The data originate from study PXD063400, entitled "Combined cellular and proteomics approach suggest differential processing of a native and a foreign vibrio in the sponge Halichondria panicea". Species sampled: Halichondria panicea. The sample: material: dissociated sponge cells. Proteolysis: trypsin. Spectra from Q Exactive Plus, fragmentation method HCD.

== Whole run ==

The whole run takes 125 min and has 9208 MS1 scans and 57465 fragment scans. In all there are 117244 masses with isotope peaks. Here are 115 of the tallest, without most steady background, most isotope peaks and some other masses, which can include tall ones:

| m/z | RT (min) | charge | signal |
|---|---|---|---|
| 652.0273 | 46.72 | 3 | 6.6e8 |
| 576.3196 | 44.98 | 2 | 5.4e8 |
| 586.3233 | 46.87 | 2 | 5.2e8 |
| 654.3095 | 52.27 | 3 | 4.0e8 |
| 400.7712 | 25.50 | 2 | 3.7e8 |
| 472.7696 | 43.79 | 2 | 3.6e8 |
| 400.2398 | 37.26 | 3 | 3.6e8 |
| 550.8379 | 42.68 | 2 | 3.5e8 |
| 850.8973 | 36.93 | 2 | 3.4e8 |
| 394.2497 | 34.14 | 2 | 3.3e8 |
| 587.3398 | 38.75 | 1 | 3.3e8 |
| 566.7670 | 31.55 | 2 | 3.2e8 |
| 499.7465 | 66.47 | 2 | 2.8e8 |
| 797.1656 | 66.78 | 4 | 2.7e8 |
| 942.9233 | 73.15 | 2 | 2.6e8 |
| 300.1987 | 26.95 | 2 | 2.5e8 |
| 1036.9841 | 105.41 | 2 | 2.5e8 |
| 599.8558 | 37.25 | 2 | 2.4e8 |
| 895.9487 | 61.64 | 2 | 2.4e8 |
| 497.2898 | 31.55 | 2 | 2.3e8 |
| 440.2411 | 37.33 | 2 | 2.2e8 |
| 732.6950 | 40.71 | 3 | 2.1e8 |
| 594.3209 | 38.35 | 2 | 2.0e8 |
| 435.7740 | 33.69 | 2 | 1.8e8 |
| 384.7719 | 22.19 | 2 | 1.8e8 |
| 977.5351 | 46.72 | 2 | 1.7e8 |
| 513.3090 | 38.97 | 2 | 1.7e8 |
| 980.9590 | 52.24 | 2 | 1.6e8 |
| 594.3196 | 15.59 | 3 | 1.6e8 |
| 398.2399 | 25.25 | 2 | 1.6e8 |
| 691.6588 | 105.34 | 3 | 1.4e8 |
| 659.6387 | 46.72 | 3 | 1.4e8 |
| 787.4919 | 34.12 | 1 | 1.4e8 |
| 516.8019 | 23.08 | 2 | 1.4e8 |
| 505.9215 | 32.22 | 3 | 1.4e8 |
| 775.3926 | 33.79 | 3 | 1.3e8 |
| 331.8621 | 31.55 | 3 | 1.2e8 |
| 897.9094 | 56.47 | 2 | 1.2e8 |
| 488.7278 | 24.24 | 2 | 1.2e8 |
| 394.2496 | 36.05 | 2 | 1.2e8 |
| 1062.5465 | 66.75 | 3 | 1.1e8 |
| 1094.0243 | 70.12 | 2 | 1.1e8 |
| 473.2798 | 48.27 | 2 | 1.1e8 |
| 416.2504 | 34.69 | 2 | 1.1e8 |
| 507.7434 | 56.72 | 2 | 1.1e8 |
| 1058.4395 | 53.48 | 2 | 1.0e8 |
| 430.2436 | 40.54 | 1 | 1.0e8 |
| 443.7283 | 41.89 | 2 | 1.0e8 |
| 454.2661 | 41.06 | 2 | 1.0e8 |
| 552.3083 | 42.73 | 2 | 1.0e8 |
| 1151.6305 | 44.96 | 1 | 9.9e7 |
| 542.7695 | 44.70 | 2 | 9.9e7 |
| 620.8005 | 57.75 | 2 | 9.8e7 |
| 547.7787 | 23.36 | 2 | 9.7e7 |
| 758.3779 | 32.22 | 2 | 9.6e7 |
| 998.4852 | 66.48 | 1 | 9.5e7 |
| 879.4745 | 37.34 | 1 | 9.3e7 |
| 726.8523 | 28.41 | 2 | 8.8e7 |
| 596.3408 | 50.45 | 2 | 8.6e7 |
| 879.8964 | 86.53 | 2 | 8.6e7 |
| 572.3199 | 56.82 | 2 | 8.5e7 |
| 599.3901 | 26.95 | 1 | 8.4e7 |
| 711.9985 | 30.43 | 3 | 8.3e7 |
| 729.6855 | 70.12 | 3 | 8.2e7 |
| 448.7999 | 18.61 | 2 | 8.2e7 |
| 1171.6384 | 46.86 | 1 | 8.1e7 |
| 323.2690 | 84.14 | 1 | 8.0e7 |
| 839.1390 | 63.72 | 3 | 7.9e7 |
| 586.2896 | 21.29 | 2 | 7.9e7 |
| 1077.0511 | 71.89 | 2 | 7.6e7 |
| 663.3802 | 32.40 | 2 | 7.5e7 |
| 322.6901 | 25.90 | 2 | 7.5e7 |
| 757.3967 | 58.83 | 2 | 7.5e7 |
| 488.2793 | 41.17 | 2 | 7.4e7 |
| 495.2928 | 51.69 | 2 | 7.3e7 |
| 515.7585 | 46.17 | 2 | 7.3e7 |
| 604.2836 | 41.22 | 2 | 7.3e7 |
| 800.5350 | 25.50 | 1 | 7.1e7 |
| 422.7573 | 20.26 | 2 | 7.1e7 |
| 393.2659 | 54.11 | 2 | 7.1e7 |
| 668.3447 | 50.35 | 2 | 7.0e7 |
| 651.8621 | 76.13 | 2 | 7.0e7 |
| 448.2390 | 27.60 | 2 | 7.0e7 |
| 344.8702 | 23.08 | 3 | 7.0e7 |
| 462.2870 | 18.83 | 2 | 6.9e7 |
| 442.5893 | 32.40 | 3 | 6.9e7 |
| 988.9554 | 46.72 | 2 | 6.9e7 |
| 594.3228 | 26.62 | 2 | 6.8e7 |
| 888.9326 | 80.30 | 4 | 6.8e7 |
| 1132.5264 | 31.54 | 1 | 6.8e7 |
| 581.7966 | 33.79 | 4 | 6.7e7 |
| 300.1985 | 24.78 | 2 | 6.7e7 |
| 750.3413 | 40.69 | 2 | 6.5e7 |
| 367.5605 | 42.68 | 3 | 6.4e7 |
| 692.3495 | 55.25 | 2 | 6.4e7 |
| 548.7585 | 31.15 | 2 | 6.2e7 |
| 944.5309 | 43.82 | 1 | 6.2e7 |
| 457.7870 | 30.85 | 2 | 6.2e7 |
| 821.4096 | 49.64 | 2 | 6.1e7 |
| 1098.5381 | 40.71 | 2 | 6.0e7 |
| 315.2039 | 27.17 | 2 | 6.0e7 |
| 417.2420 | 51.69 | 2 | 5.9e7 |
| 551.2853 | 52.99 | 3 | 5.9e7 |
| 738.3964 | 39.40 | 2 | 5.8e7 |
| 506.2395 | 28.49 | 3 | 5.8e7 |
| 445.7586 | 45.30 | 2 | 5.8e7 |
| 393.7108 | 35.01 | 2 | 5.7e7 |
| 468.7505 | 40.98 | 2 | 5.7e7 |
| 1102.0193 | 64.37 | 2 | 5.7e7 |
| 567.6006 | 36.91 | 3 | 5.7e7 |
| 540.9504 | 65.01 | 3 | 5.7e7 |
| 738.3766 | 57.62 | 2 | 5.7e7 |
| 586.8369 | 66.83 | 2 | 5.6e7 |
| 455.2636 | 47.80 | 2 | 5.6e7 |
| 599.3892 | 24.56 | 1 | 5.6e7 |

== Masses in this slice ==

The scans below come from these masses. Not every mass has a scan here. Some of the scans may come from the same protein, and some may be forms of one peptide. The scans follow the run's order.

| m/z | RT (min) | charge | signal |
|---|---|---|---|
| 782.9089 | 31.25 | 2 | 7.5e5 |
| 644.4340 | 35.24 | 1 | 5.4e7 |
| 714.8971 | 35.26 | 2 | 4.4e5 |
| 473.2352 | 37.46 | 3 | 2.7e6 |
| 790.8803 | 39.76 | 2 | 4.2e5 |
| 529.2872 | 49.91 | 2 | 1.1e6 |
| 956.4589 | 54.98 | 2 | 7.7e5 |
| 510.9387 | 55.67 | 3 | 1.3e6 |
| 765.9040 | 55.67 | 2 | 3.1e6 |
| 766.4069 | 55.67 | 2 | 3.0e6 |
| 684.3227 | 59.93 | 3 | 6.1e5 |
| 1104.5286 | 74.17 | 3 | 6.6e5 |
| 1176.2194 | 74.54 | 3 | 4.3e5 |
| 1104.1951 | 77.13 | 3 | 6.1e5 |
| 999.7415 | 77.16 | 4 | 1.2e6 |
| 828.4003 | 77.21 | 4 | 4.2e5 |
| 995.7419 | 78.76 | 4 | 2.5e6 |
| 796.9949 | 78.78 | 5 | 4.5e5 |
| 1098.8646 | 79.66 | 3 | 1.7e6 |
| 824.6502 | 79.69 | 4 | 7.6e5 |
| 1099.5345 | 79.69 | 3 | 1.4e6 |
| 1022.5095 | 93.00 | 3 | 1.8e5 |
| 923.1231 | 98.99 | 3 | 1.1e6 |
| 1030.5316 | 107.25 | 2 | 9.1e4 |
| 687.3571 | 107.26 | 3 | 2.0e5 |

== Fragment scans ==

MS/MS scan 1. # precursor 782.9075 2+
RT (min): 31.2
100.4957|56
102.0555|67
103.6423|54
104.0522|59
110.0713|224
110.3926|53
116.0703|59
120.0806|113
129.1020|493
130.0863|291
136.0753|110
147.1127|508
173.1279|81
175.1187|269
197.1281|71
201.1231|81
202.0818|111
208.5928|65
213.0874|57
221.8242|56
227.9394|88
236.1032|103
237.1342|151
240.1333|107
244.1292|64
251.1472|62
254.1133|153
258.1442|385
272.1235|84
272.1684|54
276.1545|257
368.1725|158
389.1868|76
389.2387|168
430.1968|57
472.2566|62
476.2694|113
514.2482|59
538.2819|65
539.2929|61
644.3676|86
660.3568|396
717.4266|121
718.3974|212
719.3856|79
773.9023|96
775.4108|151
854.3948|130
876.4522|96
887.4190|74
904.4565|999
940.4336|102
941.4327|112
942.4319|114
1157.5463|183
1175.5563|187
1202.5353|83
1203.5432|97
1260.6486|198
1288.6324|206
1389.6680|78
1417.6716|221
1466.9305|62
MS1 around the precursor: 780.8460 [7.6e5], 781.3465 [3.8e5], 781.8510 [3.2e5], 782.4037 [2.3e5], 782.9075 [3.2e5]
Best match: RVTSSLMEPSSIEK picked at isotope +1
Confidence: 99%
Close rivals: none close
Matched peaks:
| m/z | ion |
|---|---|
| 102.06 | E immonium |
| 104.05 | M immonium |
| 129.10 | y1-H2O+ |
| 130.09 | y1-NH3+ |
| 147.11 | y1+ |
| 173.13 | int VT-CO |
| 201.12 | int VT |
| 254.11 | int PSS-H2O |
| 258.14 | y2-H2O+ |
| 272.12 | int PSS |
| 276.15 | y2+ |
| 389.24 | y3+ |
| 476.27 | y4+ |
| 514.25 | int PSSIE |
| 644.37 | b6+ |
| 660.36 | y6+ |
| 773.90 | precursor-NH3++ |
| 775.41 | b7+ |
| 876.45 | a8+ |
| 887.42 | b8-NH3+ |
| 904.46 | b8+ |
| 1157.55 | b11-H2O+ |
| 1175.56 | b11+ |
| 1288.63 | b12+ |
| 1389.67 | y13-H2O+ |
| 1417.67 | b13+ |

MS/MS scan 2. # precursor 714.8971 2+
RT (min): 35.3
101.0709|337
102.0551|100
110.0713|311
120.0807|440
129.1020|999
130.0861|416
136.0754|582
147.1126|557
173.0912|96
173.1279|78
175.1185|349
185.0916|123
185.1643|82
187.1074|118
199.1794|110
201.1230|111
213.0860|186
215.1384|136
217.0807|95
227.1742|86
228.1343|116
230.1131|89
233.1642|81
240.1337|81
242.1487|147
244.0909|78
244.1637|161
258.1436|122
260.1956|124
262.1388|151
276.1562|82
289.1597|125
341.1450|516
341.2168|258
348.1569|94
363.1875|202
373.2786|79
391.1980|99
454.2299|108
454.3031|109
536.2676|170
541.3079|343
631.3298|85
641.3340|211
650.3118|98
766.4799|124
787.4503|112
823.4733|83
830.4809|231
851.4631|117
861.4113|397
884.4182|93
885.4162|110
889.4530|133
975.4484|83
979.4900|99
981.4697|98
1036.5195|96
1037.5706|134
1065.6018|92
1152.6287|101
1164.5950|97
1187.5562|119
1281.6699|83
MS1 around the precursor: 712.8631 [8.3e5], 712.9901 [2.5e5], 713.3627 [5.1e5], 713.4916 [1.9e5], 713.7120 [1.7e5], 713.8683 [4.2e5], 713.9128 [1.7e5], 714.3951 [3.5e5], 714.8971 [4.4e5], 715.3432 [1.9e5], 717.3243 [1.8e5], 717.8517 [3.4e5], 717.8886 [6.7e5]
Best match: DRLQQPLTLSEK picked at isotope +1
Confidence: 80%
Close rivals: something unlisted (20%)
Matched peaks:
| m/z | ion |
|---|---|
| 101.07 | Q immonium |
| 102.06 | E immonium |
| 129.10 | y1-H2O+ |
| 130.09 | y1-NH3+ |
| 147.11 | y1+ |
| 258.14 | y2-H2O+ |
| 276.16 | y2+ |
| 363.19 | y3+ |
| 641.33 | b5+ |
| 787.45 | y7+ |
| 823.47 | a7+ |
| 851.46 | b7+ |
| 1065.60 | b9+ |
| 1152.63 | b10+ |
| 1281.67 | b11+ |

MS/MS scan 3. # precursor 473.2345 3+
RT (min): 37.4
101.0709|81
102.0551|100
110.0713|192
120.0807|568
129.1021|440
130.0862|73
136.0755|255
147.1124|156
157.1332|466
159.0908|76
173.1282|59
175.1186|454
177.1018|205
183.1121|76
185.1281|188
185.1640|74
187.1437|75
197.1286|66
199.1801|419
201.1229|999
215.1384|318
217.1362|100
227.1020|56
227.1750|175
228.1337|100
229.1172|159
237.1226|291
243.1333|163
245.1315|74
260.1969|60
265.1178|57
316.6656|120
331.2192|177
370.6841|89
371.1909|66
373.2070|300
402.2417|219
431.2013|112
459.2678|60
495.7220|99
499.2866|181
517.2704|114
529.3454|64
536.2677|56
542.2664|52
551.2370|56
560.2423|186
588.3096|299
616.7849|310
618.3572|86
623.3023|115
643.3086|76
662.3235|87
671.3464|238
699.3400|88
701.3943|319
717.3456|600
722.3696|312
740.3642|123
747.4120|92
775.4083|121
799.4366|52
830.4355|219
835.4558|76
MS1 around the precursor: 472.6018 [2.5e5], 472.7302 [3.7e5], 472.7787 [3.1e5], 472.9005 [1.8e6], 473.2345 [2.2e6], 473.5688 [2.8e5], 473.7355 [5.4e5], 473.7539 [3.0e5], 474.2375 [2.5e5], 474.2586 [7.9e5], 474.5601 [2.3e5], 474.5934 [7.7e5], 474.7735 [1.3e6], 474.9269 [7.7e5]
Best match: ALIEEGGDWDRR picked at isotope +1
Confidence: 99%
Close rivals: none close
Matched peaks:
| m/z | ion |
|---|---|
| 102.06 | E immonium |
| 157.13 | a2+ |
| 159.09 | W immonium |
| 175.12 | y1+ |
| 185.13 | b2+ |
| 316.67 | y4++ |
| 331.22 | y2+ |
| 431.20 | y7++ |
| 495.72 | y8++ |
| 551.24 | y9-H2O++ |
| 560.24 | y9++ |
| 616.78 | y10++ |

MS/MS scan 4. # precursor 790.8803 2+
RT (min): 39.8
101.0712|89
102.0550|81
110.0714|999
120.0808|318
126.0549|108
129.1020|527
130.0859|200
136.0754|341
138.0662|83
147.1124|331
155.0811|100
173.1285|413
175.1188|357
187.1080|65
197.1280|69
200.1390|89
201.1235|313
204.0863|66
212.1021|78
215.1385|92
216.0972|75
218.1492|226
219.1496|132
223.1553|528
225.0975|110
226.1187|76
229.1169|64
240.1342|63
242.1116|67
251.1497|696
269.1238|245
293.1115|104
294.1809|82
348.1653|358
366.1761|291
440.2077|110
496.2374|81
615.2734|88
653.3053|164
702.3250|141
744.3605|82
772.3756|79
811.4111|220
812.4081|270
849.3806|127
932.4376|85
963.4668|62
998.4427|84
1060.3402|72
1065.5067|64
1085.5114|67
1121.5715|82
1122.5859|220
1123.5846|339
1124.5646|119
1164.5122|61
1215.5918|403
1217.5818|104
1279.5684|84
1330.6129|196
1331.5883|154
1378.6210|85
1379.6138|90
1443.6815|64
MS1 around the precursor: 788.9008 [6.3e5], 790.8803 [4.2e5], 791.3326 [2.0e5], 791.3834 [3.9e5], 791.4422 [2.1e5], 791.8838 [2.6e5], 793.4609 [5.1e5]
Best match: HLDPSGTYTLYDAK
Confidence: 90%
Close rivals: none close
Matched peaks:
| m/z | ion |
|---|---|
| 110.07 | H immonium |
| 129.10 | y1-H2O+ |
| 130.09 | y1-NH3+ |
| 136.08 | Y immonium |
| 147.11 | y1+ |
| 197.13 | int TL-H2O |
| 200.14 | y2-H2O+ |
| 201.12 | y2-NH3+ |
| 215.14 | int TL |
| 218.15 | y2+ |
| 223.16 | a2+ |
| 229.12 | int LD |
| 242.11 | int PSG |
| 251.15 | b2+ |
| 348.17 | b3-H2O+ |
| 366.18 | b3+ |
| 496.24 | y4+ |
| 1215.59 | y11+ |
| 1330.61 | y12+ |

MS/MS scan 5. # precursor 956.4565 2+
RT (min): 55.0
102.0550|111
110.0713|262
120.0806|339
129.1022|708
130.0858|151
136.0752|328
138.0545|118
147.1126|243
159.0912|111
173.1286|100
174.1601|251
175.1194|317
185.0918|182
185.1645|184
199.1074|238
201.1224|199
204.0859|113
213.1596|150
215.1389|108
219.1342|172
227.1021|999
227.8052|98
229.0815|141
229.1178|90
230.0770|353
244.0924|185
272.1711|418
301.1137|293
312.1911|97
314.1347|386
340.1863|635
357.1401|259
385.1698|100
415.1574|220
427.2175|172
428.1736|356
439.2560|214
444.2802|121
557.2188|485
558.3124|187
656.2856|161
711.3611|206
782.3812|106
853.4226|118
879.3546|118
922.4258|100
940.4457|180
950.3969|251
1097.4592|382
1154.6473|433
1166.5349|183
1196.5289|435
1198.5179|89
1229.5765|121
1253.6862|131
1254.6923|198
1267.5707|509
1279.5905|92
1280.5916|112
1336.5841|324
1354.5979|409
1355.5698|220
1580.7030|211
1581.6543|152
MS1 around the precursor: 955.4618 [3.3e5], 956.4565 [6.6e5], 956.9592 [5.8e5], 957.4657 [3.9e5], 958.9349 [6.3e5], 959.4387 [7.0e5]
Best match: NDANPETHAFVASPEIVT
Confidence: 99%
Close rivals: none close
Matched peaks:
| m/z | ion |
|---|---|
| 102.06 | y1-H2O+ |
| 110.07 | H immonium |
| 120.08 | F immonium |
| 201.12 | y2-H2O+ |
| 219.13 | y2+ |
| 230.08 | b2+ |
| 301.11 | b3+ |
| 314.13 | int SPE |
| 340.19 | int PEI |
| 385.17 | int ASPE |
| 415.16 | b4+ |
| 427.22 | int SPEI |
| 439.26 | int PEIV |
| 558.31 | y5+ |
| 879.35 | b8+ |
| 950.40 | b9+ |
| 1097.46 | b10+ |
| 1196.53 | b11+ |
| 1267.57 | b12+ |
| 1336.58 | b13-H2O+ |
| 1354.60 | b13+ |
| 1580.70 | b15+ |

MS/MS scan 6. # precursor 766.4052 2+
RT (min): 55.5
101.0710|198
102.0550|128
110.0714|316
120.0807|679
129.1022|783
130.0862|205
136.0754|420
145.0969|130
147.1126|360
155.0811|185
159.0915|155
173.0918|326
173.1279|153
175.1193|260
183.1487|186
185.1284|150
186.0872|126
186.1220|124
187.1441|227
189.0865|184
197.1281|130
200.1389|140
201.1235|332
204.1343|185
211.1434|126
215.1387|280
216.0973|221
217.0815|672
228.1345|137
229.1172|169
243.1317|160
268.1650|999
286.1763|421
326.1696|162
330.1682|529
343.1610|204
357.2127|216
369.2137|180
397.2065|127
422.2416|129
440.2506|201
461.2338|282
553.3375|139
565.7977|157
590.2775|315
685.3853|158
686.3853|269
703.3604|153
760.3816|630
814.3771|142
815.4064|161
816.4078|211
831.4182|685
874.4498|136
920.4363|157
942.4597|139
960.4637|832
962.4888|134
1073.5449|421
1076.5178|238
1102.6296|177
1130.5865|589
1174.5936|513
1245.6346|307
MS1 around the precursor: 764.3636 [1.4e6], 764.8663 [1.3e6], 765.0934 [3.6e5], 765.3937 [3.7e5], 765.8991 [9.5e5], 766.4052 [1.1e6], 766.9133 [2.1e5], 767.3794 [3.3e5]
Best match: ATLATLEAGIENAEK picked at isotope +1
Confidence: 99%
Close rivals: none close
Matched peaks:
| m/z | ion |
|---|---|
| 102.06 | E immonium |
| 129.10 | y1-H2O+ |
| 130.09 | y1-NH3+ |
| 145.10 | a2+ |
| 147.11 | y1+ |
| 155.08 | b2-H2O+ |
| 173.09 | b2+ |
| 185.13 | int LA |
| 186.09 | int NA |
| 187.14 | int TL-CO |
| 197.13 | int TL-H2O |
| 215.14 | int TL |
| 243.13 | int LE |
| 268.17 | b3-H2O+ |
| 286.18 | b3+ |
| 330.17 | y3-NH3+ |
| 357.21 | b4+ |
| 440.25 | b5-H2O+ |
| 461.23 | y4+ |
| 553.34 | b6-H2O+ |
| 590.28 | y5+ |
| 703.36 | y6+ |
| 760.38 | y7+ |
| 831.42 | y8+ |
| 942.46 | y9-H2O+ |
| 960.46 | y9+ |
| 1073.54 | y10+ |
| 1174.59 | y11+ |
| 1245.63 | y12+ |

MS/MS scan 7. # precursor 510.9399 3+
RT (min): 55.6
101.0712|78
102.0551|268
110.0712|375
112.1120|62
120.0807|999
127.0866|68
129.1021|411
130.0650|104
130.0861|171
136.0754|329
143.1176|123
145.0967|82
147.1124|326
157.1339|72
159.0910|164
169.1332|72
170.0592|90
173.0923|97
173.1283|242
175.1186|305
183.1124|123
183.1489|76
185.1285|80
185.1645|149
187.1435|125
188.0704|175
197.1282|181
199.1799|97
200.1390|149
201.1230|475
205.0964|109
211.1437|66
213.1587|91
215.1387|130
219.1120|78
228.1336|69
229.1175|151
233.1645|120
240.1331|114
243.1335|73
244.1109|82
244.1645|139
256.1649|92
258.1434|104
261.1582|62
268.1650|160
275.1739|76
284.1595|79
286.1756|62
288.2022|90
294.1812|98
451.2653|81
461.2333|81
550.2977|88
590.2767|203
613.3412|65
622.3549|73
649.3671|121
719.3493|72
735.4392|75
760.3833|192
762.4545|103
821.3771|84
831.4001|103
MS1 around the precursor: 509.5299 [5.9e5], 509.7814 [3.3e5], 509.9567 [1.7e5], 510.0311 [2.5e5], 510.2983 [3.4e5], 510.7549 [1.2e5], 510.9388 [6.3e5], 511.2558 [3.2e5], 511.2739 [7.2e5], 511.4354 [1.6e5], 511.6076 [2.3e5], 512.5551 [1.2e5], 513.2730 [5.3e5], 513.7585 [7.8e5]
Best match: ATLATLEAGIENAEK
Confidence: 90%
Close rivals: none close
Matched peaks:
| m/z | ion |
|---|---|
| 102.06 | E immonium |
| 129.10 | y1-H2O+ |
| 130.09 | y1-NH3+ |
| 145.10 | a2+ |
| 147.11 | y1+ |
| 173.09 | b2+ |
| 258.14 | y2-H2O+ |
| 268.17 | b3-H2O+ |
| 286.18 | b3+ |
| 461.23 | y4+ |
| 590.28 | y5+ |
| 760.38 | y7+ |

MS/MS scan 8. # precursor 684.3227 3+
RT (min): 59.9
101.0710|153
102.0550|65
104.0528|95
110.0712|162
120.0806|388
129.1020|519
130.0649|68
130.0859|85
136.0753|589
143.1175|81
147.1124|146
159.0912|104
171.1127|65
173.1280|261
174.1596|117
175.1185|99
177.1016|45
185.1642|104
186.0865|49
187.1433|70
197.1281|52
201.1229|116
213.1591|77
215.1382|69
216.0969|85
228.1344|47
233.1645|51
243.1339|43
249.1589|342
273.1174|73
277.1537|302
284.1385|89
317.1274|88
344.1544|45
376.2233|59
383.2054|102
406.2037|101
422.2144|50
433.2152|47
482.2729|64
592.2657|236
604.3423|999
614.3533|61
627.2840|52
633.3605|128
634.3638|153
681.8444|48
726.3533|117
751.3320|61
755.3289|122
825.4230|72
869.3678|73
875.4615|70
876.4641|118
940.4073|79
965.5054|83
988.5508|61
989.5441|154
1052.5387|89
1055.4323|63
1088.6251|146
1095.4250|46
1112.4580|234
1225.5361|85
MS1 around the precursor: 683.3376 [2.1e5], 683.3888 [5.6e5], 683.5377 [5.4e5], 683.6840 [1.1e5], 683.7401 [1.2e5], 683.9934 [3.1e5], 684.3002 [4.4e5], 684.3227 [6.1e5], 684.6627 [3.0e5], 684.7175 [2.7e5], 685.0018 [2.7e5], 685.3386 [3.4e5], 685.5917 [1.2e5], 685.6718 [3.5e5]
Best match: SQGAPWVVIGDANYGEGSSR picked at isotope +1
Confidence: 99%
Close rivals: none close
Matched peaks:
| m/z | ion |
|---|---|
| 101.07 | Q immonium |
| 102.06 | E immonium |
| 136.08 | Y immonium |
| 159.09 | W immonium |
| 175.12 | y1+ |
| 216.10 | b2+ |
| 273.12 | b3+ |
| 344.15 | b4+ |
| 383.21 | int PWV |
| 406.20 | y4+ |
| 482.27 | int PWVV |
| 592.27 | y6+ |
| 627.28 | b6+ |
| 726.35 | b7+ |
| 755.33 | y7+ |
| 825.42 | b8+ |
| 869.37 | y8+ |
| 940.41 | y9+ |
| 1055.43 | y10+ |
| 1095.43 | y11-NH3+ |
| 1112.46 | y11+ |
| 1225.54 | y12+ |

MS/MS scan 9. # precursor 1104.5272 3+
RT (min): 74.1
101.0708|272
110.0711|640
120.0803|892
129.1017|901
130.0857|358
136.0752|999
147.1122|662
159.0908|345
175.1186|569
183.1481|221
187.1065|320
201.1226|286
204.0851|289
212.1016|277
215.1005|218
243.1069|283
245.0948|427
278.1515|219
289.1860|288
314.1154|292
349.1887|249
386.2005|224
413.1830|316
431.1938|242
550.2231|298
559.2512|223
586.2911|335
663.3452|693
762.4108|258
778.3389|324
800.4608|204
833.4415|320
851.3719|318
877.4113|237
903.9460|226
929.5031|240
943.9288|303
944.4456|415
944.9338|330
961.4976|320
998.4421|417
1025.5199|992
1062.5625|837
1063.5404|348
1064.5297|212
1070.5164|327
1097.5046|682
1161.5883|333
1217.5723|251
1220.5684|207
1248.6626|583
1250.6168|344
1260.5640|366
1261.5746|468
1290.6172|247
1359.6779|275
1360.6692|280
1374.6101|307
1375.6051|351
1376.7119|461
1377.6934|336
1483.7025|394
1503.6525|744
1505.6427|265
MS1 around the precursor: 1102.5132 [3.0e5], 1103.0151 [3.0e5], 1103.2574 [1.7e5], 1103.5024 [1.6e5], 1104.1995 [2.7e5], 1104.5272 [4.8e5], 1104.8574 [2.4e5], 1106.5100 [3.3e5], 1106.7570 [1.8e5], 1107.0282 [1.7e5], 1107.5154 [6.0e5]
Best match: VDAQNHWFVYNEPM(ox)SVQSVTQAVSNLAMK picked at isotope +2
Confidence: 98%
Close rivals: none close
Matched peaks:
| m/z | ion |
|---|---|
| 101.07 | Q immonium |
| 110.07 | H immonium |
| 120.08 | F immonium |
| 129.10 | y1-H2O+ |
| 130.09 | y1-NH3+ |
| 136.08 | Y immonium |
| 147.11 | y1+ |
| 159.09 | W immonium |
| 187.11 | a2+ |
| 201.12 | int VT |
| 215.10 | b2+ |
| 243.11 | int QN |
| 245.09 | int PM(ox) |
| 278.15 | y2+ |
| 349.19 | y3+ |
| 386.20 | int QAVS |
| 431.19 | int PM(ox)SV |
| 559.25 | int PM(ox)SVQ |
| 663.35 | y6+ |
| 762.41 | y7+ |
| 833.44 | y8+ |
| 851.37 | b7+ |
| 903.95 | y17++ |
| 961.50 | y9+ |
| 998.44 | b8+ |
| 1062.56 | y10+ |
| 1097.50 | b9+ |
| 1248.66 | y12+ |
| 1260.56 | b10+ |
| 1261.57 | b10+ isotope |
| 1359.68 | y13-NH3+ |
| 1374.61 | b11+ |
| 1375.61 | b11+ isotope |
| 1376.71 | y13+ |
| 1503.65 | b12+ |

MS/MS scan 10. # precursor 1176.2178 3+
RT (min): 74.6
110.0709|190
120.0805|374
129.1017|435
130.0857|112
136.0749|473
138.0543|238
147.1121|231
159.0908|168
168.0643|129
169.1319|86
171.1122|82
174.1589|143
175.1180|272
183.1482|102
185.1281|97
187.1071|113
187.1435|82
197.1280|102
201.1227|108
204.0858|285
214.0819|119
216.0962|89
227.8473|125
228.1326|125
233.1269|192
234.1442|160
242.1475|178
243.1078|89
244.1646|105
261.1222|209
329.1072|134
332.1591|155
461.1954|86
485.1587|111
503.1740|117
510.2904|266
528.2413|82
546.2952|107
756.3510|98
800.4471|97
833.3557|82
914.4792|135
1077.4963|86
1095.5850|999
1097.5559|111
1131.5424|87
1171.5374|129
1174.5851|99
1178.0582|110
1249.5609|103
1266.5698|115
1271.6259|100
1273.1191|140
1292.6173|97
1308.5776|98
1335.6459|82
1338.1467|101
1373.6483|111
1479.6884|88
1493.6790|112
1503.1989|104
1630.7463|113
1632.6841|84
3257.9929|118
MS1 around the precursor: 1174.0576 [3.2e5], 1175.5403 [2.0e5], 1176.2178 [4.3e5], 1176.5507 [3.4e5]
Best match: DSSGSSPYAEGGGLYAIGLIHANHGLNMMDYLSK picked at isotope +1
Confidence: 60%
Close rivals: something unlisted (40%)
Matched peaks:
| m/z | ion |
|---|---|
| 110.07 | H immonium |
| 129.10 | y1-H2O+ |
| 130.09 | y1-NH3+ |
| 136.07 | Y immonium |
| 147.11 | y1+ |
| 228.13 | int GGL |
| 234.14 | y2+ |
| 242.15 | int AIG |
| 329.11 | b4-H2O+ |
| 332.16 | int PYA |
| 503.17 | b6-H2O+ |
| 510.29 | y4+ |
| 756.35 | y6+ |
| 1171.54 | y10+ |
| 1178.06 | b24++ |
| 1273.12 | y24++ |
| 1493.68 | y13+ |
| 1630.75 | y14+ |

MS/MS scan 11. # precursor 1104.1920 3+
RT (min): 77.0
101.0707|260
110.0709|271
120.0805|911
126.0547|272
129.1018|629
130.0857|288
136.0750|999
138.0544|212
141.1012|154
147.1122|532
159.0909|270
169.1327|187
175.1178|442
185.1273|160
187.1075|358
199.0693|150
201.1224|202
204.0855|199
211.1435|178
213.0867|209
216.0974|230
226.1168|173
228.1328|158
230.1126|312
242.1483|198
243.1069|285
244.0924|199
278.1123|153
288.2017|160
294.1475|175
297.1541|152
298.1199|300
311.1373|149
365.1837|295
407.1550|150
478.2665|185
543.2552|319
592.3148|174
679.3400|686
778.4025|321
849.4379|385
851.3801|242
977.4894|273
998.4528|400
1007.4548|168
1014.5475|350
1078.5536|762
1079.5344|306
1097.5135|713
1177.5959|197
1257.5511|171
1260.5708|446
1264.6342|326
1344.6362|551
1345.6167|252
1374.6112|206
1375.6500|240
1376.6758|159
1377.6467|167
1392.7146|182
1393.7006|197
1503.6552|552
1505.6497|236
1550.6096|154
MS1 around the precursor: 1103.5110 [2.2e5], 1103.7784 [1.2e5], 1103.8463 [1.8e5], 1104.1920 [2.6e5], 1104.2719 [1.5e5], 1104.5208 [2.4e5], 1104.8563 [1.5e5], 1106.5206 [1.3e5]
Best match: VDAQNHWFVYNEPMSVQSVTQAVSNLAM(ox)K picked at isotope +1
Confidence: 90%
Close rivals: VDAQNHWFVYNEPMSVQ(deam)SVTQAVSNLAM(ox)K (10%)
Either deamidation, or the instrument picked a heavier isotope.
Matched peaks for the leading candidate:
| m/z | ion |
|---|---|
| 101.07 | Q immonium |
| 110.07 | H immonium |
| 120.08 | F immonium |
| 129.10 | y1-H2O+ |
| 130.09 | y1-NH3+ |
| 136.08 | Y immonium |
| 147.11 | y1+ |
| 159.09 | W immonium |
| 185.13 | int LA |
| 187.11 | a2+ |
| 201.12 | int VT |
| 216.10 | int QS |
| 228.13 | int VQ |
| 230.11 | int TQ |
| 243.11 | int QN |
| 244.09 | int NE |
| 278.11 | int YN |
| 294.15 | y2+ |
| 365.18 | y3+ |
| 407.16 | int YNE |
| 478.27 | y4+ |
| 543.26 | int PMSVQ |
| 592.31 | y5+ |
| 679.34 | y6+ |
| 778.40 | y7+ |
| 849.44 | y8+ |
| 851.38 | b7+ |
| 977.49 | y9+ |
| 998.45 | b8+ |
| 1014.55 | y10-CH4SO+ |
| 1078.55 | y10+ |
| 1097.51 | b9+ |
| 1257.55 | b22-H2O++ |
| 1260.57 | b10+ |
| 1264.63 | y12+ |
| 1374.61 | b11+ |
| 1392.71 | y13+ |
| 1503.66 | b12+ |

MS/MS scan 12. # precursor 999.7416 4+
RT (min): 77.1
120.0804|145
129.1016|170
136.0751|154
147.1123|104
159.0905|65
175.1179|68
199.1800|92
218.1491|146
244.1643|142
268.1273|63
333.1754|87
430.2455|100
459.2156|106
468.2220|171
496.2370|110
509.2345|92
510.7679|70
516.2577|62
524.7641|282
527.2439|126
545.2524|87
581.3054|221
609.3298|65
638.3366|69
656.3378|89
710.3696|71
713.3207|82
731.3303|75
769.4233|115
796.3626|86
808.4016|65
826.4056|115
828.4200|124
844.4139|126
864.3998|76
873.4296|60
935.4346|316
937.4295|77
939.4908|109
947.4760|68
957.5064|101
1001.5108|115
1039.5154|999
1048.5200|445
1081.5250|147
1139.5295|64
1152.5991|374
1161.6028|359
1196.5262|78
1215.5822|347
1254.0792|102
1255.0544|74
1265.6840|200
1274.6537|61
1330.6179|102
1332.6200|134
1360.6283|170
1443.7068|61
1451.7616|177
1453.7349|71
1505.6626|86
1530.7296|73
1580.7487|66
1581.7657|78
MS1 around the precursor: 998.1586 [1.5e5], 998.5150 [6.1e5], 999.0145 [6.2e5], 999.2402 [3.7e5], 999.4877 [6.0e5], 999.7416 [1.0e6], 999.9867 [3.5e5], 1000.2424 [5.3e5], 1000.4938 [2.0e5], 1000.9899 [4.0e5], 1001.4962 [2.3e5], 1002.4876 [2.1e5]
Best match: AM(ox)SRPFGTALLIGGVDDDGPQLWHLDPSGTYTLYDAK picked at isotope +2
Confidence: 98%
Close rivals: none close
Matched peaks:
| m/z | ion |
|---|---|
| 120.08 | F immonium |
| 129.10 | y1-H2O+ |
| 136.08 | Y immonium |
| 147.11 | y1+ |
| 159.09 | W immonium |
| 218.15 | y2+ |
| 333.18 | y3+ |
| 459.22 | b9-H2O++ |
| 468.22 | b9++ |
| 496.24 | y4+ |
| 516.26 | y9++ |
| 524.76 | b10++ |
| 581.31 | b11++ |
| 609.33 | y5+ |
| 710.37 | y6+ |
| 864.40 | b8+ |
| 873.43 | y7+ |
| 935.43 | b9+ |
| 1048.52 | b10+ |
| 1081.53 | y19++ |
| 1161.60 | b11+ |
| 1215.58 | y11+ |
| 1254.08 | y22++ |
| 1330.62 | y12+ |
| 1360.63 | y25++ |
| 1443.71 | y13+ |
| 1580.75 | y14+ |

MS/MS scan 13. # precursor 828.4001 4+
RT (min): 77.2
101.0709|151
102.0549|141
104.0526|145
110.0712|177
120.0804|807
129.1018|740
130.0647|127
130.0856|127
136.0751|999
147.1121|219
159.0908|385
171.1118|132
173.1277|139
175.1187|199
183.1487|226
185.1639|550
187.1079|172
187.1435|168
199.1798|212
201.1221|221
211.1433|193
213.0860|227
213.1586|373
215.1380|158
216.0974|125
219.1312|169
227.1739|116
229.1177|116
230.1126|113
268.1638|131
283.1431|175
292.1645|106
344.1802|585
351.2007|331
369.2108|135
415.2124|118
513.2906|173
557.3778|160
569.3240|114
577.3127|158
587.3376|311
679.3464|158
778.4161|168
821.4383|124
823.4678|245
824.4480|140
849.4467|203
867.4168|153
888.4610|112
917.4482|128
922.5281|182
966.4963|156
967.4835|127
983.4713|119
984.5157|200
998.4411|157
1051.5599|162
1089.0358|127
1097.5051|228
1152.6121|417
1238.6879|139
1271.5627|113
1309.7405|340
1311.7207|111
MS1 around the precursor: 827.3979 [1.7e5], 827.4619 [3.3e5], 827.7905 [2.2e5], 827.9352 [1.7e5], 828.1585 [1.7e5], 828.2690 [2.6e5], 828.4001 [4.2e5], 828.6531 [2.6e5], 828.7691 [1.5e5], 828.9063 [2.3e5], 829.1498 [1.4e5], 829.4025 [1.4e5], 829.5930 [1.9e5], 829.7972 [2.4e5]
Best match: VDAQNHWFVYNEPMSVQSVTQAVSNLAM(ox)K picked at isotope +1
Confidence: 55%
Close rivals: something unlisted (45%)
Matched peaks:
| m/z | ion |
|---|---|
| 101.07 | Q immonium |
| 102.05 | E immonium |
| 104.05 | M immonium |
| 110.07 | H immonium |
| 120.08 | F immonium |
| 129.10 | y1-H2O+ |
| 130.09 | y1-NH3+ |
| 136.08 | Y immonium |
| 147.11 | y1+ |
| 159.09 | W immonium |
| 187.11 | a2+ |
| 679.35 | y6+ |
| 778.42 | y7+ |
| 849.45 | y8+ |
| 998.44 | b8+ |
| 1097.51 | b9+ |

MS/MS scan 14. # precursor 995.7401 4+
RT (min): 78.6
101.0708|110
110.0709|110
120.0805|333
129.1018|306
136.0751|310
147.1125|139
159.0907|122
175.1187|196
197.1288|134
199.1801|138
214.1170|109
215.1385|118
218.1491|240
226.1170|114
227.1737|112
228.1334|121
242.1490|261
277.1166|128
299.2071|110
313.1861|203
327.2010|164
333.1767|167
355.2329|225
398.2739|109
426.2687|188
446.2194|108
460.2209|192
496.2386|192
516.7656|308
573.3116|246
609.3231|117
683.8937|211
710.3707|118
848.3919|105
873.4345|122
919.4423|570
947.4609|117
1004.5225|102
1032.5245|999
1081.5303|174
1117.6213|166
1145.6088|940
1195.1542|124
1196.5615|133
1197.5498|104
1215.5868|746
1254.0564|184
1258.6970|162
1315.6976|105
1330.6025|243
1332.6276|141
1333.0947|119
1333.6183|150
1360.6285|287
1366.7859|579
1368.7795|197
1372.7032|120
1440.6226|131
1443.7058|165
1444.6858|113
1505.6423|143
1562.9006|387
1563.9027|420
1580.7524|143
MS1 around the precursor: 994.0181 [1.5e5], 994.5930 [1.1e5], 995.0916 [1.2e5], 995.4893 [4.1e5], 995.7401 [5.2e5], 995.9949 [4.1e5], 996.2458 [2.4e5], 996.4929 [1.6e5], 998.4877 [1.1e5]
Best match: AMSRPFGTALLIGGVDDDGPQLWHLDPSGTYTLYDAK picked at isotope +2
Confidence: 99%
Close rivals: none close
Matched peaks:
| m/z | ion |
|---|---|
| 101.07 | Q immonium |
| 110.07 | H immonium |
| 120.08 | F immonium |
| 129.10 | y1-H2O+ |
| 136.08 | Y immonium |
| 147.11 | y1+ |
| 159.09 | W immonium |
| 197.13 | int TL-H2O |
| 199.18 | int LL-CO |
| 214.12 | int GGV |
| 215.14 | int TL |
| 218.15 | y2+ |
| 226.12 | int PQ |
| 227.17 | int LL |
| 228.13 | int IGG |
| 242.15 | int QL |
| 327.20 | int IGGV |
| 333.18 | y3+ |
| 446.22 | b4+ |
| 460.22 | b9++ |
| 496.24 | y4+ |
| 516.77 | b10++ |
| 573.31 | b11++ |
| 609.32 | y5+ |
| 710.37 | y6+ |
| 873.43 | y7+ |
| 919.44 | b9+ |
| 1032.52 | b10+ |
| 1081.53 | y19++ |
| 1117.62 | a11+ |
| 1145.61 | b11+ |
| 1196.56 | y21++ |
| 1215.59 | y11+ |
| 1254.06 | y22++ |
| 1258.70 | b12+ |
| 1330.60 | y12+ |
| 1360.63 | y25++ |
| 1443.71 | y13+ |
| 1580.75 | y14+ |

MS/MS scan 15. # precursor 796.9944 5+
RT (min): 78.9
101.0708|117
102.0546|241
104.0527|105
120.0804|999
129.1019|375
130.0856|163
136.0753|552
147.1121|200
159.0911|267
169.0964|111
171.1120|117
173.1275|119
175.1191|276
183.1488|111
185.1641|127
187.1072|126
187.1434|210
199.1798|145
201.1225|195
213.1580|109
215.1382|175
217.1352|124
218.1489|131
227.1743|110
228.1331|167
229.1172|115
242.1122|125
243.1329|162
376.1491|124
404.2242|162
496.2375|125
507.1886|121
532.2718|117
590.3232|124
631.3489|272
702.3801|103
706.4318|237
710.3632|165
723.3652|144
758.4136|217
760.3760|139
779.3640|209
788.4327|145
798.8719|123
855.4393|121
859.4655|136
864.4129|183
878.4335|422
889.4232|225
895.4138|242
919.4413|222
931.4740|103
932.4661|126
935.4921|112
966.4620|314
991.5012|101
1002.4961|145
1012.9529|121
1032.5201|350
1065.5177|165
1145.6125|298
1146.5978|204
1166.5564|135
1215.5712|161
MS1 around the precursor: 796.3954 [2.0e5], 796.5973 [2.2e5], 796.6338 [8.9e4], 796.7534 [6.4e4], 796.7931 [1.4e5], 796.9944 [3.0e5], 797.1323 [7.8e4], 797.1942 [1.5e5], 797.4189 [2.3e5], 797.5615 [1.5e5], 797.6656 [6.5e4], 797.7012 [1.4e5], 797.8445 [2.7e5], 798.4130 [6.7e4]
Best match: AMSRPFGTALLIGGVDDDGPQLWHLDPSGTYTLYDAK picked at isotope +3
Confidence: 55%
Close rivals: something unlisted (45%)
Matched peaks:
| m/z | ion |
|---|---|
| 101.07 | Q immonium |
| 104.05 | M immonium |
| 120.08 | F immonium |
| 129.10 | y1-H2O+ |
| 130.09 | y1-NH3+ |
| 136.08 | Y immonium |
| 147.11 | y1+ |
| 159.09 | W immonium |
| 201.12 | y2-NH3+ |
| 218.15 | y2+ |
| 228.13 | int IGG |
| 242.11 | int PSG |
| 496.24 | y4+ |
| 710.36 | y6+ |
| 919.44 | b9+ |
| 1032.52 | b10+ |
| 1145.61 | b11+ |
| 1215.57 | y11+ |

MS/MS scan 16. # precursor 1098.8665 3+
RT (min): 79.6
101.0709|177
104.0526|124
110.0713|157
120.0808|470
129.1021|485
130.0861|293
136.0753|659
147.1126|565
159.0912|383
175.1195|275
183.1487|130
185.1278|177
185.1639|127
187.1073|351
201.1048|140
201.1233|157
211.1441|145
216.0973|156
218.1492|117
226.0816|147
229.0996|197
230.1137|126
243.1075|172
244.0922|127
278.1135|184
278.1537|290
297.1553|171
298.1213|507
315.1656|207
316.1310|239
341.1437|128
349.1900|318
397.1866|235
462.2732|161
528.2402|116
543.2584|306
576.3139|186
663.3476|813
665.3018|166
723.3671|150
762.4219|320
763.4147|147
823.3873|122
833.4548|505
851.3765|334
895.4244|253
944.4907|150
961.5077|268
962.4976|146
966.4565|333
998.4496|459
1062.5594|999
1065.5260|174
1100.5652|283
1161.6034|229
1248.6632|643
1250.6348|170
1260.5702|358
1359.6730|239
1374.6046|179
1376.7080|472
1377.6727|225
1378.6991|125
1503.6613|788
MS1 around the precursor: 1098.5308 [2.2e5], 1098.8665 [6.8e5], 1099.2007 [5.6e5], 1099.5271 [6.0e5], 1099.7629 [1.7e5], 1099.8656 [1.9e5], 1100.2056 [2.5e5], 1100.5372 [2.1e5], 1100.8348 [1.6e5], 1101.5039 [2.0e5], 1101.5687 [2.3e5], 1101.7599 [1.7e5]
Best match: VDAQNHWFVYNEPMSVQSVTQAVSNLAMK picked at isotope +1
Confidence: 99%
Close rivals: none close
Matched peaks:
| m/z | ion |
|---|---|
| 101.07 | Q immonium |
| 104.05 | M immonium |
| 110.07 | H immonium |
| 120.08 | F immonium |
| 129.10 | y1-H2O+ |
| 130.09 | y1-NH3+ |
| 136.08 | Y immonium |
| 147.11 | y1+ |
| 159.09 | W immonium |
| 185.13 | int LA |
| 187.11 | a2+ |
| 201.10 | int PM-CO |
| 201.12 | int VT |
| 216.10 | int QS |
| 226.08 | int NE-H2O |
| 229.10 | int PM |
| 230.11 | int TQ |
| 243.11 | int QN |
| 244.09 | int NE |
| 278.11 | int YN |
| 278.15 | y2+ |
| 297.16 | int SVQ-H2O |
| 298.12 | int PMS-H2O |
| 315.17 | int SVQ |
| 316.13 | int PMS |
| 341.14 | int NEP |
| 349.19 | y3+ |
| 462.27 | y4+ |
| 528.24 | b5+ |
| 543.26 | int PMSVQ |
| 576.31 | y5+ |
| 663.35 | y6+ |
| 665.30 | b6+ |
| 762.42 | y7+ |
| 823.39 | a7+ |
| 833.45 | y8+ |
| 851.38 | b7+ |
| 944.49 | y9-NH3+ |
| 961.51 | y9+ |
| 998.45 | b8+ |
| 1062.56 | y10+ |
| 1248.66 | y12+ |
| 1260.57 | b10+ |
| 1359.67 | y13-NH3+ |
| 1374.60 | b11+ |
| 1376.71 | y13+ |
| 1503.66 | b12+ |

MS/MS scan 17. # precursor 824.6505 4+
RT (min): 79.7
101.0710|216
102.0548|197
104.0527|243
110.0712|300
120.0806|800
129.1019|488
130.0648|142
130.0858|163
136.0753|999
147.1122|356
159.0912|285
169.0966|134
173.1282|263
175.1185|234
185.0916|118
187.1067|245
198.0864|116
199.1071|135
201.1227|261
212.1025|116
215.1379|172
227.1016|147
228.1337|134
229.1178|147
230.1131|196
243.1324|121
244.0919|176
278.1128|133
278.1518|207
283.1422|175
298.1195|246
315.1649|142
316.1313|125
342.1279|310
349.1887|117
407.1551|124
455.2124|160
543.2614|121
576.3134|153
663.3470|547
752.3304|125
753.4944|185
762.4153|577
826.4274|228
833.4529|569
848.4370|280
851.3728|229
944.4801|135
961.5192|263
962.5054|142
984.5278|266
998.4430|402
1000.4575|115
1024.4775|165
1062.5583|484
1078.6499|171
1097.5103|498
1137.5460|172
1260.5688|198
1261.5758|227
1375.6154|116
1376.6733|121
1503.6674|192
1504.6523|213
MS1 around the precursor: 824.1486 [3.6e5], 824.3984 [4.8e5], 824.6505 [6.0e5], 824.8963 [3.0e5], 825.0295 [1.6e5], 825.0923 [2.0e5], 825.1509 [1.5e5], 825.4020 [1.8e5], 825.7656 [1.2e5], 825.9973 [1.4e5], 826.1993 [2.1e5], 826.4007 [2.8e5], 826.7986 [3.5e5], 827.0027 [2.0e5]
Best match: VDAQNHWFVYNEPMSVQSVTQAVSNLAMK picked at isotope +2
Confidence: 95%
Close rivals: none close
Matched peaks:
| m/z | ion |
|---|---|
| 101.07 | Q immonium |
| 102.05 | E immonium |
| 104.05 | M immonium |
| 110.07 | H immonium |
| 120.08 | F immonium |
| 129.10 | y1-H2O+ |
| 130.09 | y1-NH3+ |
| 136.08 | Y immonium |
| 147.11 | y1+ |
| 159.09 | W immonium |
| 173.13 | int VT-CO |
| 187.11 | a2+ |
| 199.11 | int EP-CO |
| 201.12 | int VT |
| 212.10 | int TQ-H2O |
| 227.10 | int EP |
| 228.13 | int VQ |
| 230.11 | int TQ |
| 244.09 | int NE |
| 278.11 | int YN |
| 278.15 | y2+ |
| 298.12 | int PMS-H2O |
| 315.16 | int SVQ |
| 316.13 | int PMS |
| 349.19 | y3+ |
| 407.16 | int YNE |
| 576.31 | y5+ |
| 663.35 | y6+ |
| 752.33 | b12++ |
| 762.42 | y7+ |
| 833.45 | y8+ |
| 851.37 | b7+ |
| 944.48 | y9-NH3+ |
| 961.52 | y9+ |
| 998.44 | b8+ |
| 1062.56 | y10+ |
| 1097.51 | b9+ |
| 1260.57 | b10+ |
| 1261.58 | b10+ isotope |
| 1503.67 | b12+ |

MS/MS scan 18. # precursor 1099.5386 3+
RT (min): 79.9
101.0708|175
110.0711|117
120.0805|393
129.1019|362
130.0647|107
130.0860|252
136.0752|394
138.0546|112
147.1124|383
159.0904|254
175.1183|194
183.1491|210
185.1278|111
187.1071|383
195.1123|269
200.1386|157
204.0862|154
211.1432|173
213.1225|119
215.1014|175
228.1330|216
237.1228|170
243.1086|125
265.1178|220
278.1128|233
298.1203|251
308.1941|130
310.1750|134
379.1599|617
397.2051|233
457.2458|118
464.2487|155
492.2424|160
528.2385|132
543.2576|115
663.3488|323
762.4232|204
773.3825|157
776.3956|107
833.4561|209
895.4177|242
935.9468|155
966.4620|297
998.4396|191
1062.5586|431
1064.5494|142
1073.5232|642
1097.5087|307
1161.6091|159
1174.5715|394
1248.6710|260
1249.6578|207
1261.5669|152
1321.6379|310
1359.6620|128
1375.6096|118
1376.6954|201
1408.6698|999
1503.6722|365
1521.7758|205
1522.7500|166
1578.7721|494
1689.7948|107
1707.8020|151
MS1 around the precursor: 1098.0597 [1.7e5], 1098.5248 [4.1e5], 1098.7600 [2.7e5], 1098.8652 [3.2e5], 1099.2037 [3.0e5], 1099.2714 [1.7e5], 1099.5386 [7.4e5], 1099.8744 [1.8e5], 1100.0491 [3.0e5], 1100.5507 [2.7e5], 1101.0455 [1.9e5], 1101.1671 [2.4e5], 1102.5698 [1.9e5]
Best match: VDAQNHWFVYNEPMSVQSVTQAVSNLAMK picked at isotope +3
Confidence: 85%
Close rivals: something unlisted (15%)
Matched peaks:
| m/z | ion |
|---|---|
| 101.07 | Q immonium |
| 110.07 | H immonium |
| 120.08 | F immonium |
| 129.10 | y1-H2O+ |
| 130.09 | y1-NH3+ |
| 136.08 | Y immonium |
| 147.11 | y1+ |
| 159.09 | W immonium |
| 187.11 | a2+ |
| 215.10 | b2+ |
| 528.24 | b5+ |
| 543.26 | int PMSVQ |
| 663.35 | y6+ |
| 762.42 | y7+ |
| 833.46 | y8+ |
| 998.44 | b8+ |
| 1062.56 | y10+ |
| 1097.51 | b9+ |
| 1161.61 | y11+ |
| 1248.67 | y12+ |
| 1376.70 | y13+ |
| 1503.67 | b12+ |

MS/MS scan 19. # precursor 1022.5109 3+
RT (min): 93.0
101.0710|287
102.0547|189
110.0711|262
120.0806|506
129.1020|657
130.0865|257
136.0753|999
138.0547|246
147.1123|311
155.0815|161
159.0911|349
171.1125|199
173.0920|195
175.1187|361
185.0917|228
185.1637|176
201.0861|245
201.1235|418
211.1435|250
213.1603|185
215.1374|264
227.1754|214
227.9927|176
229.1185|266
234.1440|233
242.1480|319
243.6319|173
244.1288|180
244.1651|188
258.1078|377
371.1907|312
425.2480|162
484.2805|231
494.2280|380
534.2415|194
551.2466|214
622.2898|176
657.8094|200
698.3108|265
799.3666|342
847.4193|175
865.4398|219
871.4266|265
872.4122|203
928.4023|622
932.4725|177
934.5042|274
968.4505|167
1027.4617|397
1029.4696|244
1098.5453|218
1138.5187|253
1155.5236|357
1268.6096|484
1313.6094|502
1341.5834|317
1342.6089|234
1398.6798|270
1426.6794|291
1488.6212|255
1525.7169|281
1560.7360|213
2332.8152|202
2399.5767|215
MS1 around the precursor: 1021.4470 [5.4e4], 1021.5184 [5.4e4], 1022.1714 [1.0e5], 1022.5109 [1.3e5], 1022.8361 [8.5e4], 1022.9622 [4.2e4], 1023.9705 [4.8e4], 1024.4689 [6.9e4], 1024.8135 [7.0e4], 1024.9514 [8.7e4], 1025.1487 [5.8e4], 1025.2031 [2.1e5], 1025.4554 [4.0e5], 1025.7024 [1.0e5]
Best match: IKEEN(deam)GEVAEAAAILQELQVETFGSMEK picked at isotope +1
Confidence: 90%
Close rivals: none close
Matched peaks:
| m/z | ion |
|---|---|
| 101.07 | Q immonium |
| 102.05 | E immonium |
| 120.08 | F immonium |
| 129.10 | y1-H2O+ |
| 130.09 | y1-NH3+ |
| 147.11 | y1+ |
| 371.19 | int LQE |
| 494.23 | y4+ |
| 551.25 | y5+ |
| 698.31 | y6+ |
| 799.37 | y7+ |
| 928.40 | y8+ |
| 1027.46 | y9+ |
| 1138.52 | y10-NH3+ |
| 1155.52 | y10+ |
| 1268.61 | y11+ |
| 1313.61 | b13+ |
| 1426.68 | b14+ |
| 1525.72 | y13+ |

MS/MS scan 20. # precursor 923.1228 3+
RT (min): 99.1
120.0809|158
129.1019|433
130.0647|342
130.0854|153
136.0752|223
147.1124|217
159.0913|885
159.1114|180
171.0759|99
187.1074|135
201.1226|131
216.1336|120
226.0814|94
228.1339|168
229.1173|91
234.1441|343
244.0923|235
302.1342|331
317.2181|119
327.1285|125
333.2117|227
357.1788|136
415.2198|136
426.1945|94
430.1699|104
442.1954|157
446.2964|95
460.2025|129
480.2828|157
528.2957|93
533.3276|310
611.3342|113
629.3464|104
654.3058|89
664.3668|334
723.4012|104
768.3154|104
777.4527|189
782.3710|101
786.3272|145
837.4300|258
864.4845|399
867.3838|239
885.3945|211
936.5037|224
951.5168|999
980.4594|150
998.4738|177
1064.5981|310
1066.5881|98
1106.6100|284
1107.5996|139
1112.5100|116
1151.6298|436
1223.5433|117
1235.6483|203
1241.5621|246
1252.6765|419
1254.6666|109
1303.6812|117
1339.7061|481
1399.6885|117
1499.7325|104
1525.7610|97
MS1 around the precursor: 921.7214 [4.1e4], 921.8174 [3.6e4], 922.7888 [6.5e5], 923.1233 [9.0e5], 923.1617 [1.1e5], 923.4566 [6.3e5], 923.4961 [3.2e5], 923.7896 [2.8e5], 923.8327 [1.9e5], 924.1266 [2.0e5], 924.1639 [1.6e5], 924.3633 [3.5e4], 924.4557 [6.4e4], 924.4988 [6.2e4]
Best match: ESKDPNDVLNEWSTSLSSLMSLVSK picked at isotope +1
Confidence: 99%
Close rivals: none close
Matched peaks:
| m/z | ion |
|---|---|
| 129.10 | y1-H2O+ |
| 130.09 | y1-NH3+ |
| 147.11 | y1+ |
| 159.09 | W immonium |
| 159.11 | int VS-CO |
| 187.11 | int VS |
| 201.12 | int SL |
| 216.13 | y2-H2O+ |
| 226.08 | int NE-H2O |
| 228.13 | int LN |
| 234.14 | y2+ |
| 244.09 | int NE |
| 327.13 | int DPN |
| 333.21 | y3+ |
| 357.18 | int LNE |
| 426.19 | int PNDV |
| 430.17 | int NEW |
| 442.20 | b4-H2O+ |
| 446.30 | y4+ |
| 460.20 | b4+ |
| 533.33 | y5+ |
| 664.37 | y6+ |
| 768.32 | b7-H2O+ |
| 777.45 | y7+ |
| 786.33 | b7+ |
| 864.48 | y8+ |
| 867.38 | b8-H2O+ |
| 885.39 | b8+ |
| 951.52 | y9+ |
| 980.46 | b9-H2O+ |
| 998.47 | b9+ |
| 1064.60 | y10+ |
| 1112.51 | b10+ |
| 1151.63 | y11+ |
| 1223.54 | b11-H2O+ |
| 1235.65 | y12-NH3+ |
| 1241.56 | b11+ |
| 1252.68 | y12+ |
| 1339.71 | y13+ |

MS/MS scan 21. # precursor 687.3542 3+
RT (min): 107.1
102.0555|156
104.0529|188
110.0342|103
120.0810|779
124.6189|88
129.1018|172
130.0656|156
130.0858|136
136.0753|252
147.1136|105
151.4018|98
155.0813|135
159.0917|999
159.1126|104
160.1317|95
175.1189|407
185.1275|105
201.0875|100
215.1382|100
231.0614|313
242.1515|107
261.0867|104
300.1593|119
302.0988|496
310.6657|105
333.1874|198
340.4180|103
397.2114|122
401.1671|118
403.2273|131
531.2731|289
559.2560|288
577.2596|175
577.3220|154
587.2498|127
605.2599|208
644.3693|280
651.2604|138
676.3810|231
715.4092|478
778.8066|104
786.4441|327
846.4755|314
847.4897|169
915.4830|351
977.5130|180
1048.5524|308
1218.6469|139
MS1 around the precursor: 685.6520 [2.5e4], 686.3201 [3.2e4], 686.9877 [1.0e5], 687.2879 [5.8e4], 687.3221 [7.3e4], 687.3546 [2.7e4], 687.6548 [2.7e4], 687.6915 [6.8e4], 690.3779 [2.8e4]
Best match: DDAVIGEAAGLAMGLVMIGTR
Confidence: 99%
Close rivals: none close
Matched peaks:
| m/z | ion |
|---|---|
| 102.06 | E immonium |
| 104.05 | M immonium |
| 175.12 | y1+ |
| 231.06 | b2+ |
| 242.15 | int AGL |
| 302.10 | b3+ |
| 333.19 | y3+ |
| 401.17 | b4+ |
| 676.38 | y6+ |
| 846.48 | y8+ |
| 1048.55 | y10+ |

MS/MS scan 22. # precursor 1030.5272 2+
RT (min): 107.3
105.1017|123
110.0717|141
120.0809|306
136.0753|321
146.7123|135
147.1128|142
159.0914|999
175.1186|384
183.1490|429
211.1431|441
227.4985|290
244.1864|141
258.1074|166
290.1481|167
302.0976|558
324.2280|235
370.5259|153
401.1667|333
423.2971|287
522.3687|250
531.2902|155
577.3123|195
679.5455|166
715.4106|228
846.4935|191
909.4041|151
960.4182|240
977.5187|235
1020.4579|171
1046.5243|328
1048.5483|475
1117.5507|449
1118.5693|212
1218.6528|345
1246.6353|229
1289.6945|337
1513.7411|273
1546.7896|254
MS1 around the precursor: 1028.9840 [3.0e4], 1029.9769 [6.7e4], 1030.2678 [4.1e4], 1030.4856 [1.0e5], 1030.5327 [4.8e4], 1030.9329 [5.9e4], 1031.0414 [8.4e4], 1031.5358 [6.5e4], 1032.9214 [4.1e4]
The same neutral mass as scan 21, in a different charge state and at about the same time. Shared peaks include scan 21's b3+, b4+, y1+, y8+ and y10+.
Best match: DDAVIGEAAGLAMGLVMIGTR
Confidence: 99%
Close rivals: none close
Matched peaks:
| m/z | ion |
|---|---|
| 175.12 | y1+ |
| 258.11 | int GEA |
| 302.10 | b3+ |
| 401.17 | b4+ |
| 577.31 | y5+ |
| 846.49 | y8+ |
| 977.52 | y9+ |
| 1048.55 | y10+ |
| 1218.65 | y12+ |
| 1289.69 | y13+ |
| 1546.79 | y16+ |

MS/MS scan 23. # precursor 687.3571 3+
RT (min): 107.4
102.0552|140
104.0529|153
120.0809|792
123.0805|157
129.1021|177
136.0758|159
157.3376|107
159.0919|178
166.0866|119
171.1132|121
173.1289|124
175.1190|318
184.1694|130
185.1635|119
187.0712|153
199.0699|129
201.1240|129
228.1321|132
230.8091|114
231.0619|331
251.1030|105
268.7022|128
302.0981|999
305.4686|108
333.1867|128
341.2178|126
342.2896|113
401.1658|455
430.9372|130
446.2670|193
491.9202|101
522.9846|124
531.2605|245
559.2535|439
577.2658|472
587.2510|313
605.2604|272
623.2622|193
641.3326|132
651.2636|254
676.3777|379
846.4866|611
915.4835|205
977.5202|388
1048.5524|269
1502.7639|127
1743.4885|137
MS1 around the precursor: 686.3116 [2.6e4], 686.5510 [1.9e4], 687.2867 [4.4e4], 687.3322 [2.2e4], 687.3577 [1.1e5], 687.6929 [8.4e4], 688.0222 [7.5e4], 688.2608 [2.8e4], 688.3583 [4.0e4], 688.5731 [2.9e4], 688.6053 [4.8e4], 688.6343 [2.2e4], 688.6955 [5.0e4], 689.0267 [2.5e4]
Same precursor as scan 21 and at about the same time. Shared peaks include that scan's b2+, b3+, b4+, y1+, y3+, y6+, y8+ and y10+.
Best match: DDAVIGEAAGLAMGLVMIGTR
Confidence: 99%
Close rivals: none close
Matched peaks:
| m/z | ion |
|---|---|
| 102.06 | E immonium |
| 104.05 | M immonium |
| 175.12 | y1+ |
| 231.06 | b2+ |
| 302.10 | b3+ |
| 333.19 | y3+ |
| 341.22 | int AVIG |
| 401.17 | b4+ |
| 446.27 | y4+ |
| 676.38 | y6+ |
| 846.49 | y8+ |
| 977.52 | y9+ |
| 1048.55 | y10+ |

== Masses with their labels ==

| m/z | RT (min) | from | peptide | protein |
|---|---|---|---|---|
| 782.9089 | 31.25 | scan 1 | RVTSSLMEPSSIEK picked at isotope +1 | Proteasome subunit alpha type (A0A3Q8QFZ6) |
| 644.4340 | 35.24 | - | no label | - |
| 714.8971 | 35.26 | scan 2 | DRLQQPLTLSEK picked at isotope +1 (uncertain) | Aconitate hydratase, mitochondrial (A0A6G6CSZ8), if the peptide is right |
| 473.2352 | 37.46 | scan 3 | ALIEEGGDWDRR picked at isotope +1 | 26S proteasome non-ATPase regulatory subunit 6 (A0A3S8NV11) |
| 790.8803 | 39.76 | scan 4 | HLDPSGTYTLYDAK | Proteasome subunit alpha type (A0A3Q8QFZ6) |
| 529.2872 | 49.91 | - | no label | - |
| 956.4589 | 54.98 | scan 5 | NDANPETHAFVASPEIVT | Aconitate hydratase, mitochondrial (A0A6G6CSZ8) |
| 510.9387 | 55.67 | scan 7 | ATLATLEAGIENAEK | 26S proteasome non-ATPase regulatory subunit 6 (A0A3S8NV11) |
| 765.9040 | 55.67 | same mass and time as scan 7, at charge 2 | ATLATLEAGIENAEK | 26S proteasome non-ATPase regulatory subunit 6 (A0A3S8NV11) |
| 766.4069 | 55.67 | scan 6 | ATLATLEAGIENAEK picked at isotope +1 | 26S proteasome non-ATPase regulatory subunit 6 (A0A3S8NV11) |
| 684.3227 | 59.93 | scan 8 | SQGAPWVVIGDANYGEGSSR picked at isotope +1 | Aconitate hydratase, mitochondrial (A0A6G6CSZ8) |
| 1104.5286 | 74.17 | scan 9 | VDAQNHWFVYNEPM(ox)SVQSVTQAVSNLAMK picked at isotope +2 | Proteasome subunit alpha type (A0A3Q8QFZ6) |
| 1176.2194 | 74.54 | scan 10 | DSSGSSPYAEGGGLYAIGLIHANHGLNMMDYLSK picked at isotope +1 (uncertain) | 26S proteasome non-ATPase regulatory subunit 1 (A0A3Q8QG07), if the peptide is right |
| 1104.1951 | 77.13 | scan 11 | VDAQNHWFVYNEPMSVQSVTQAVSNLAM(ox)K picked at isotope +1 | Proteasome subunit alpha type (A0A3Q8QFZ6) |
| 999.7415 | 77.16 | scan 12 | AM(ox)SRPFGTALLIGGVDDDGPQLWHLDPSGTYTLYDAK picked at isotope +2 | Proteasome subunit alpha type (A0A3Q8QFZ6) |
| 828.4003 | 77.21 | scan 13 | VDAQNHWFVYNEPMSVQSVTQAVSNLAM(ox)K picked at isotope +1 (uncertain) | Proteasome subunit alpha type (A0A3Q8QFZ6), if the peptide is right |
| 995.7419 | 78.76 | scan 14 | AMSRPFGTALLIGGVDDDGPQLWHLDPSGTYTLYDAK picked at isotope +2 | Proteasome subunit alpha type (A0A3Q8QFZ6) |
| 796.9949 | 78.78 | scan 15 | AMSRPFGTALLIGGVDDDGPQLWHLDPSGTYTLYDAK picked at isotope +3 (uncertain) | Proteasome subunit alpha type (A0A3Q8QFZ6), if the peptide is right |
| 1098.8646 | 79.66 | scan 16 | VDAQNHWFVYNEPMSVQSVTQAVSNLAMK picked at isotope +1 | Proteasome subunit alpha type (A0A3Q8QFZ6) |
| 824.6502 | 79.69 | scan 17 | VDAQNHWFVYNEPMSVQSVTQAVSNLAMK picked at isotope +2 | Proteasome subunit alpha type (A0A3Q8QFZ6) |
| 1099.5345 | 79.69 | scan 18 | VDAQNHWFVYNEPMSVQSVTQAVSNLAMK picked at isotope +3 | Proteasome subunit alpha type (A0A3Q8QFZ6) |
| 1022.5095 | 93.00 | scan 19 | IKEEN(deam)GEVAEAAAILQELQVETFGSMEK picked at isotope +1 | 26S proteasome non-ATPase regulatory subunit 12 (A0A3S8NV33) |
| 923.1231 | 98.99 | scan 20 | ESKDPNDVLNEWSTSLSSLMSLVSK picked at isotope +1 | 26S proteasome non-ATPase regulatory subunit 12 (A0A3S8NV33) |
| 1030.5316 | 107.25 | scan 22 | DDAVIGEAAGLAMGLVMIGTR | 26S proteasome non-ATPase regulatory subunit 1 (A0A3Q8QG07) |
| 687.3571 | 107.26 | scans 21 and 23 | DDAVIGEAAGLAMGLVMIGTR | 26S proteasome non-ATPase regulatory subunit 1 (A0A3Q8QG07) |

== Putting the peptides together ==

- Scans 1, 4, 9, 11, 12, 14, 16, 17 and 18: 4 peptides of Proteasome subunit alpha type (A0A3Q8QFZ6, Halichondria panicea). These scans cover residues 53-66, 94-122 and 134-170 of its 247 residues. Scans 13 and 15 may belong here too.
- Scans 3, 6 and 7: 2 peptides of 26S proteasome non-ATPase regulatory subunit 6 (A0A3S8NV11, Halichondria panicea). These scans cover residues 80-94 and 167-178 of its 390 residues.
- Scans 5 and 8: 2 peptides of Aconitate hydratase, mitochondrial (A0A6G6CSZ8, Halichondria panicea). These scans cover residues 482-499 and 654-673 of its 782 residues. Scan 2 may belong here too.
- Scans 19 and 20: 2 peptides of 26S proteasome non-ATPase regulatory subunit 12 (A0A3S8NV33, Halichondria panicea). These scans cover residues 145-172 and 413-437 of its 453 residues.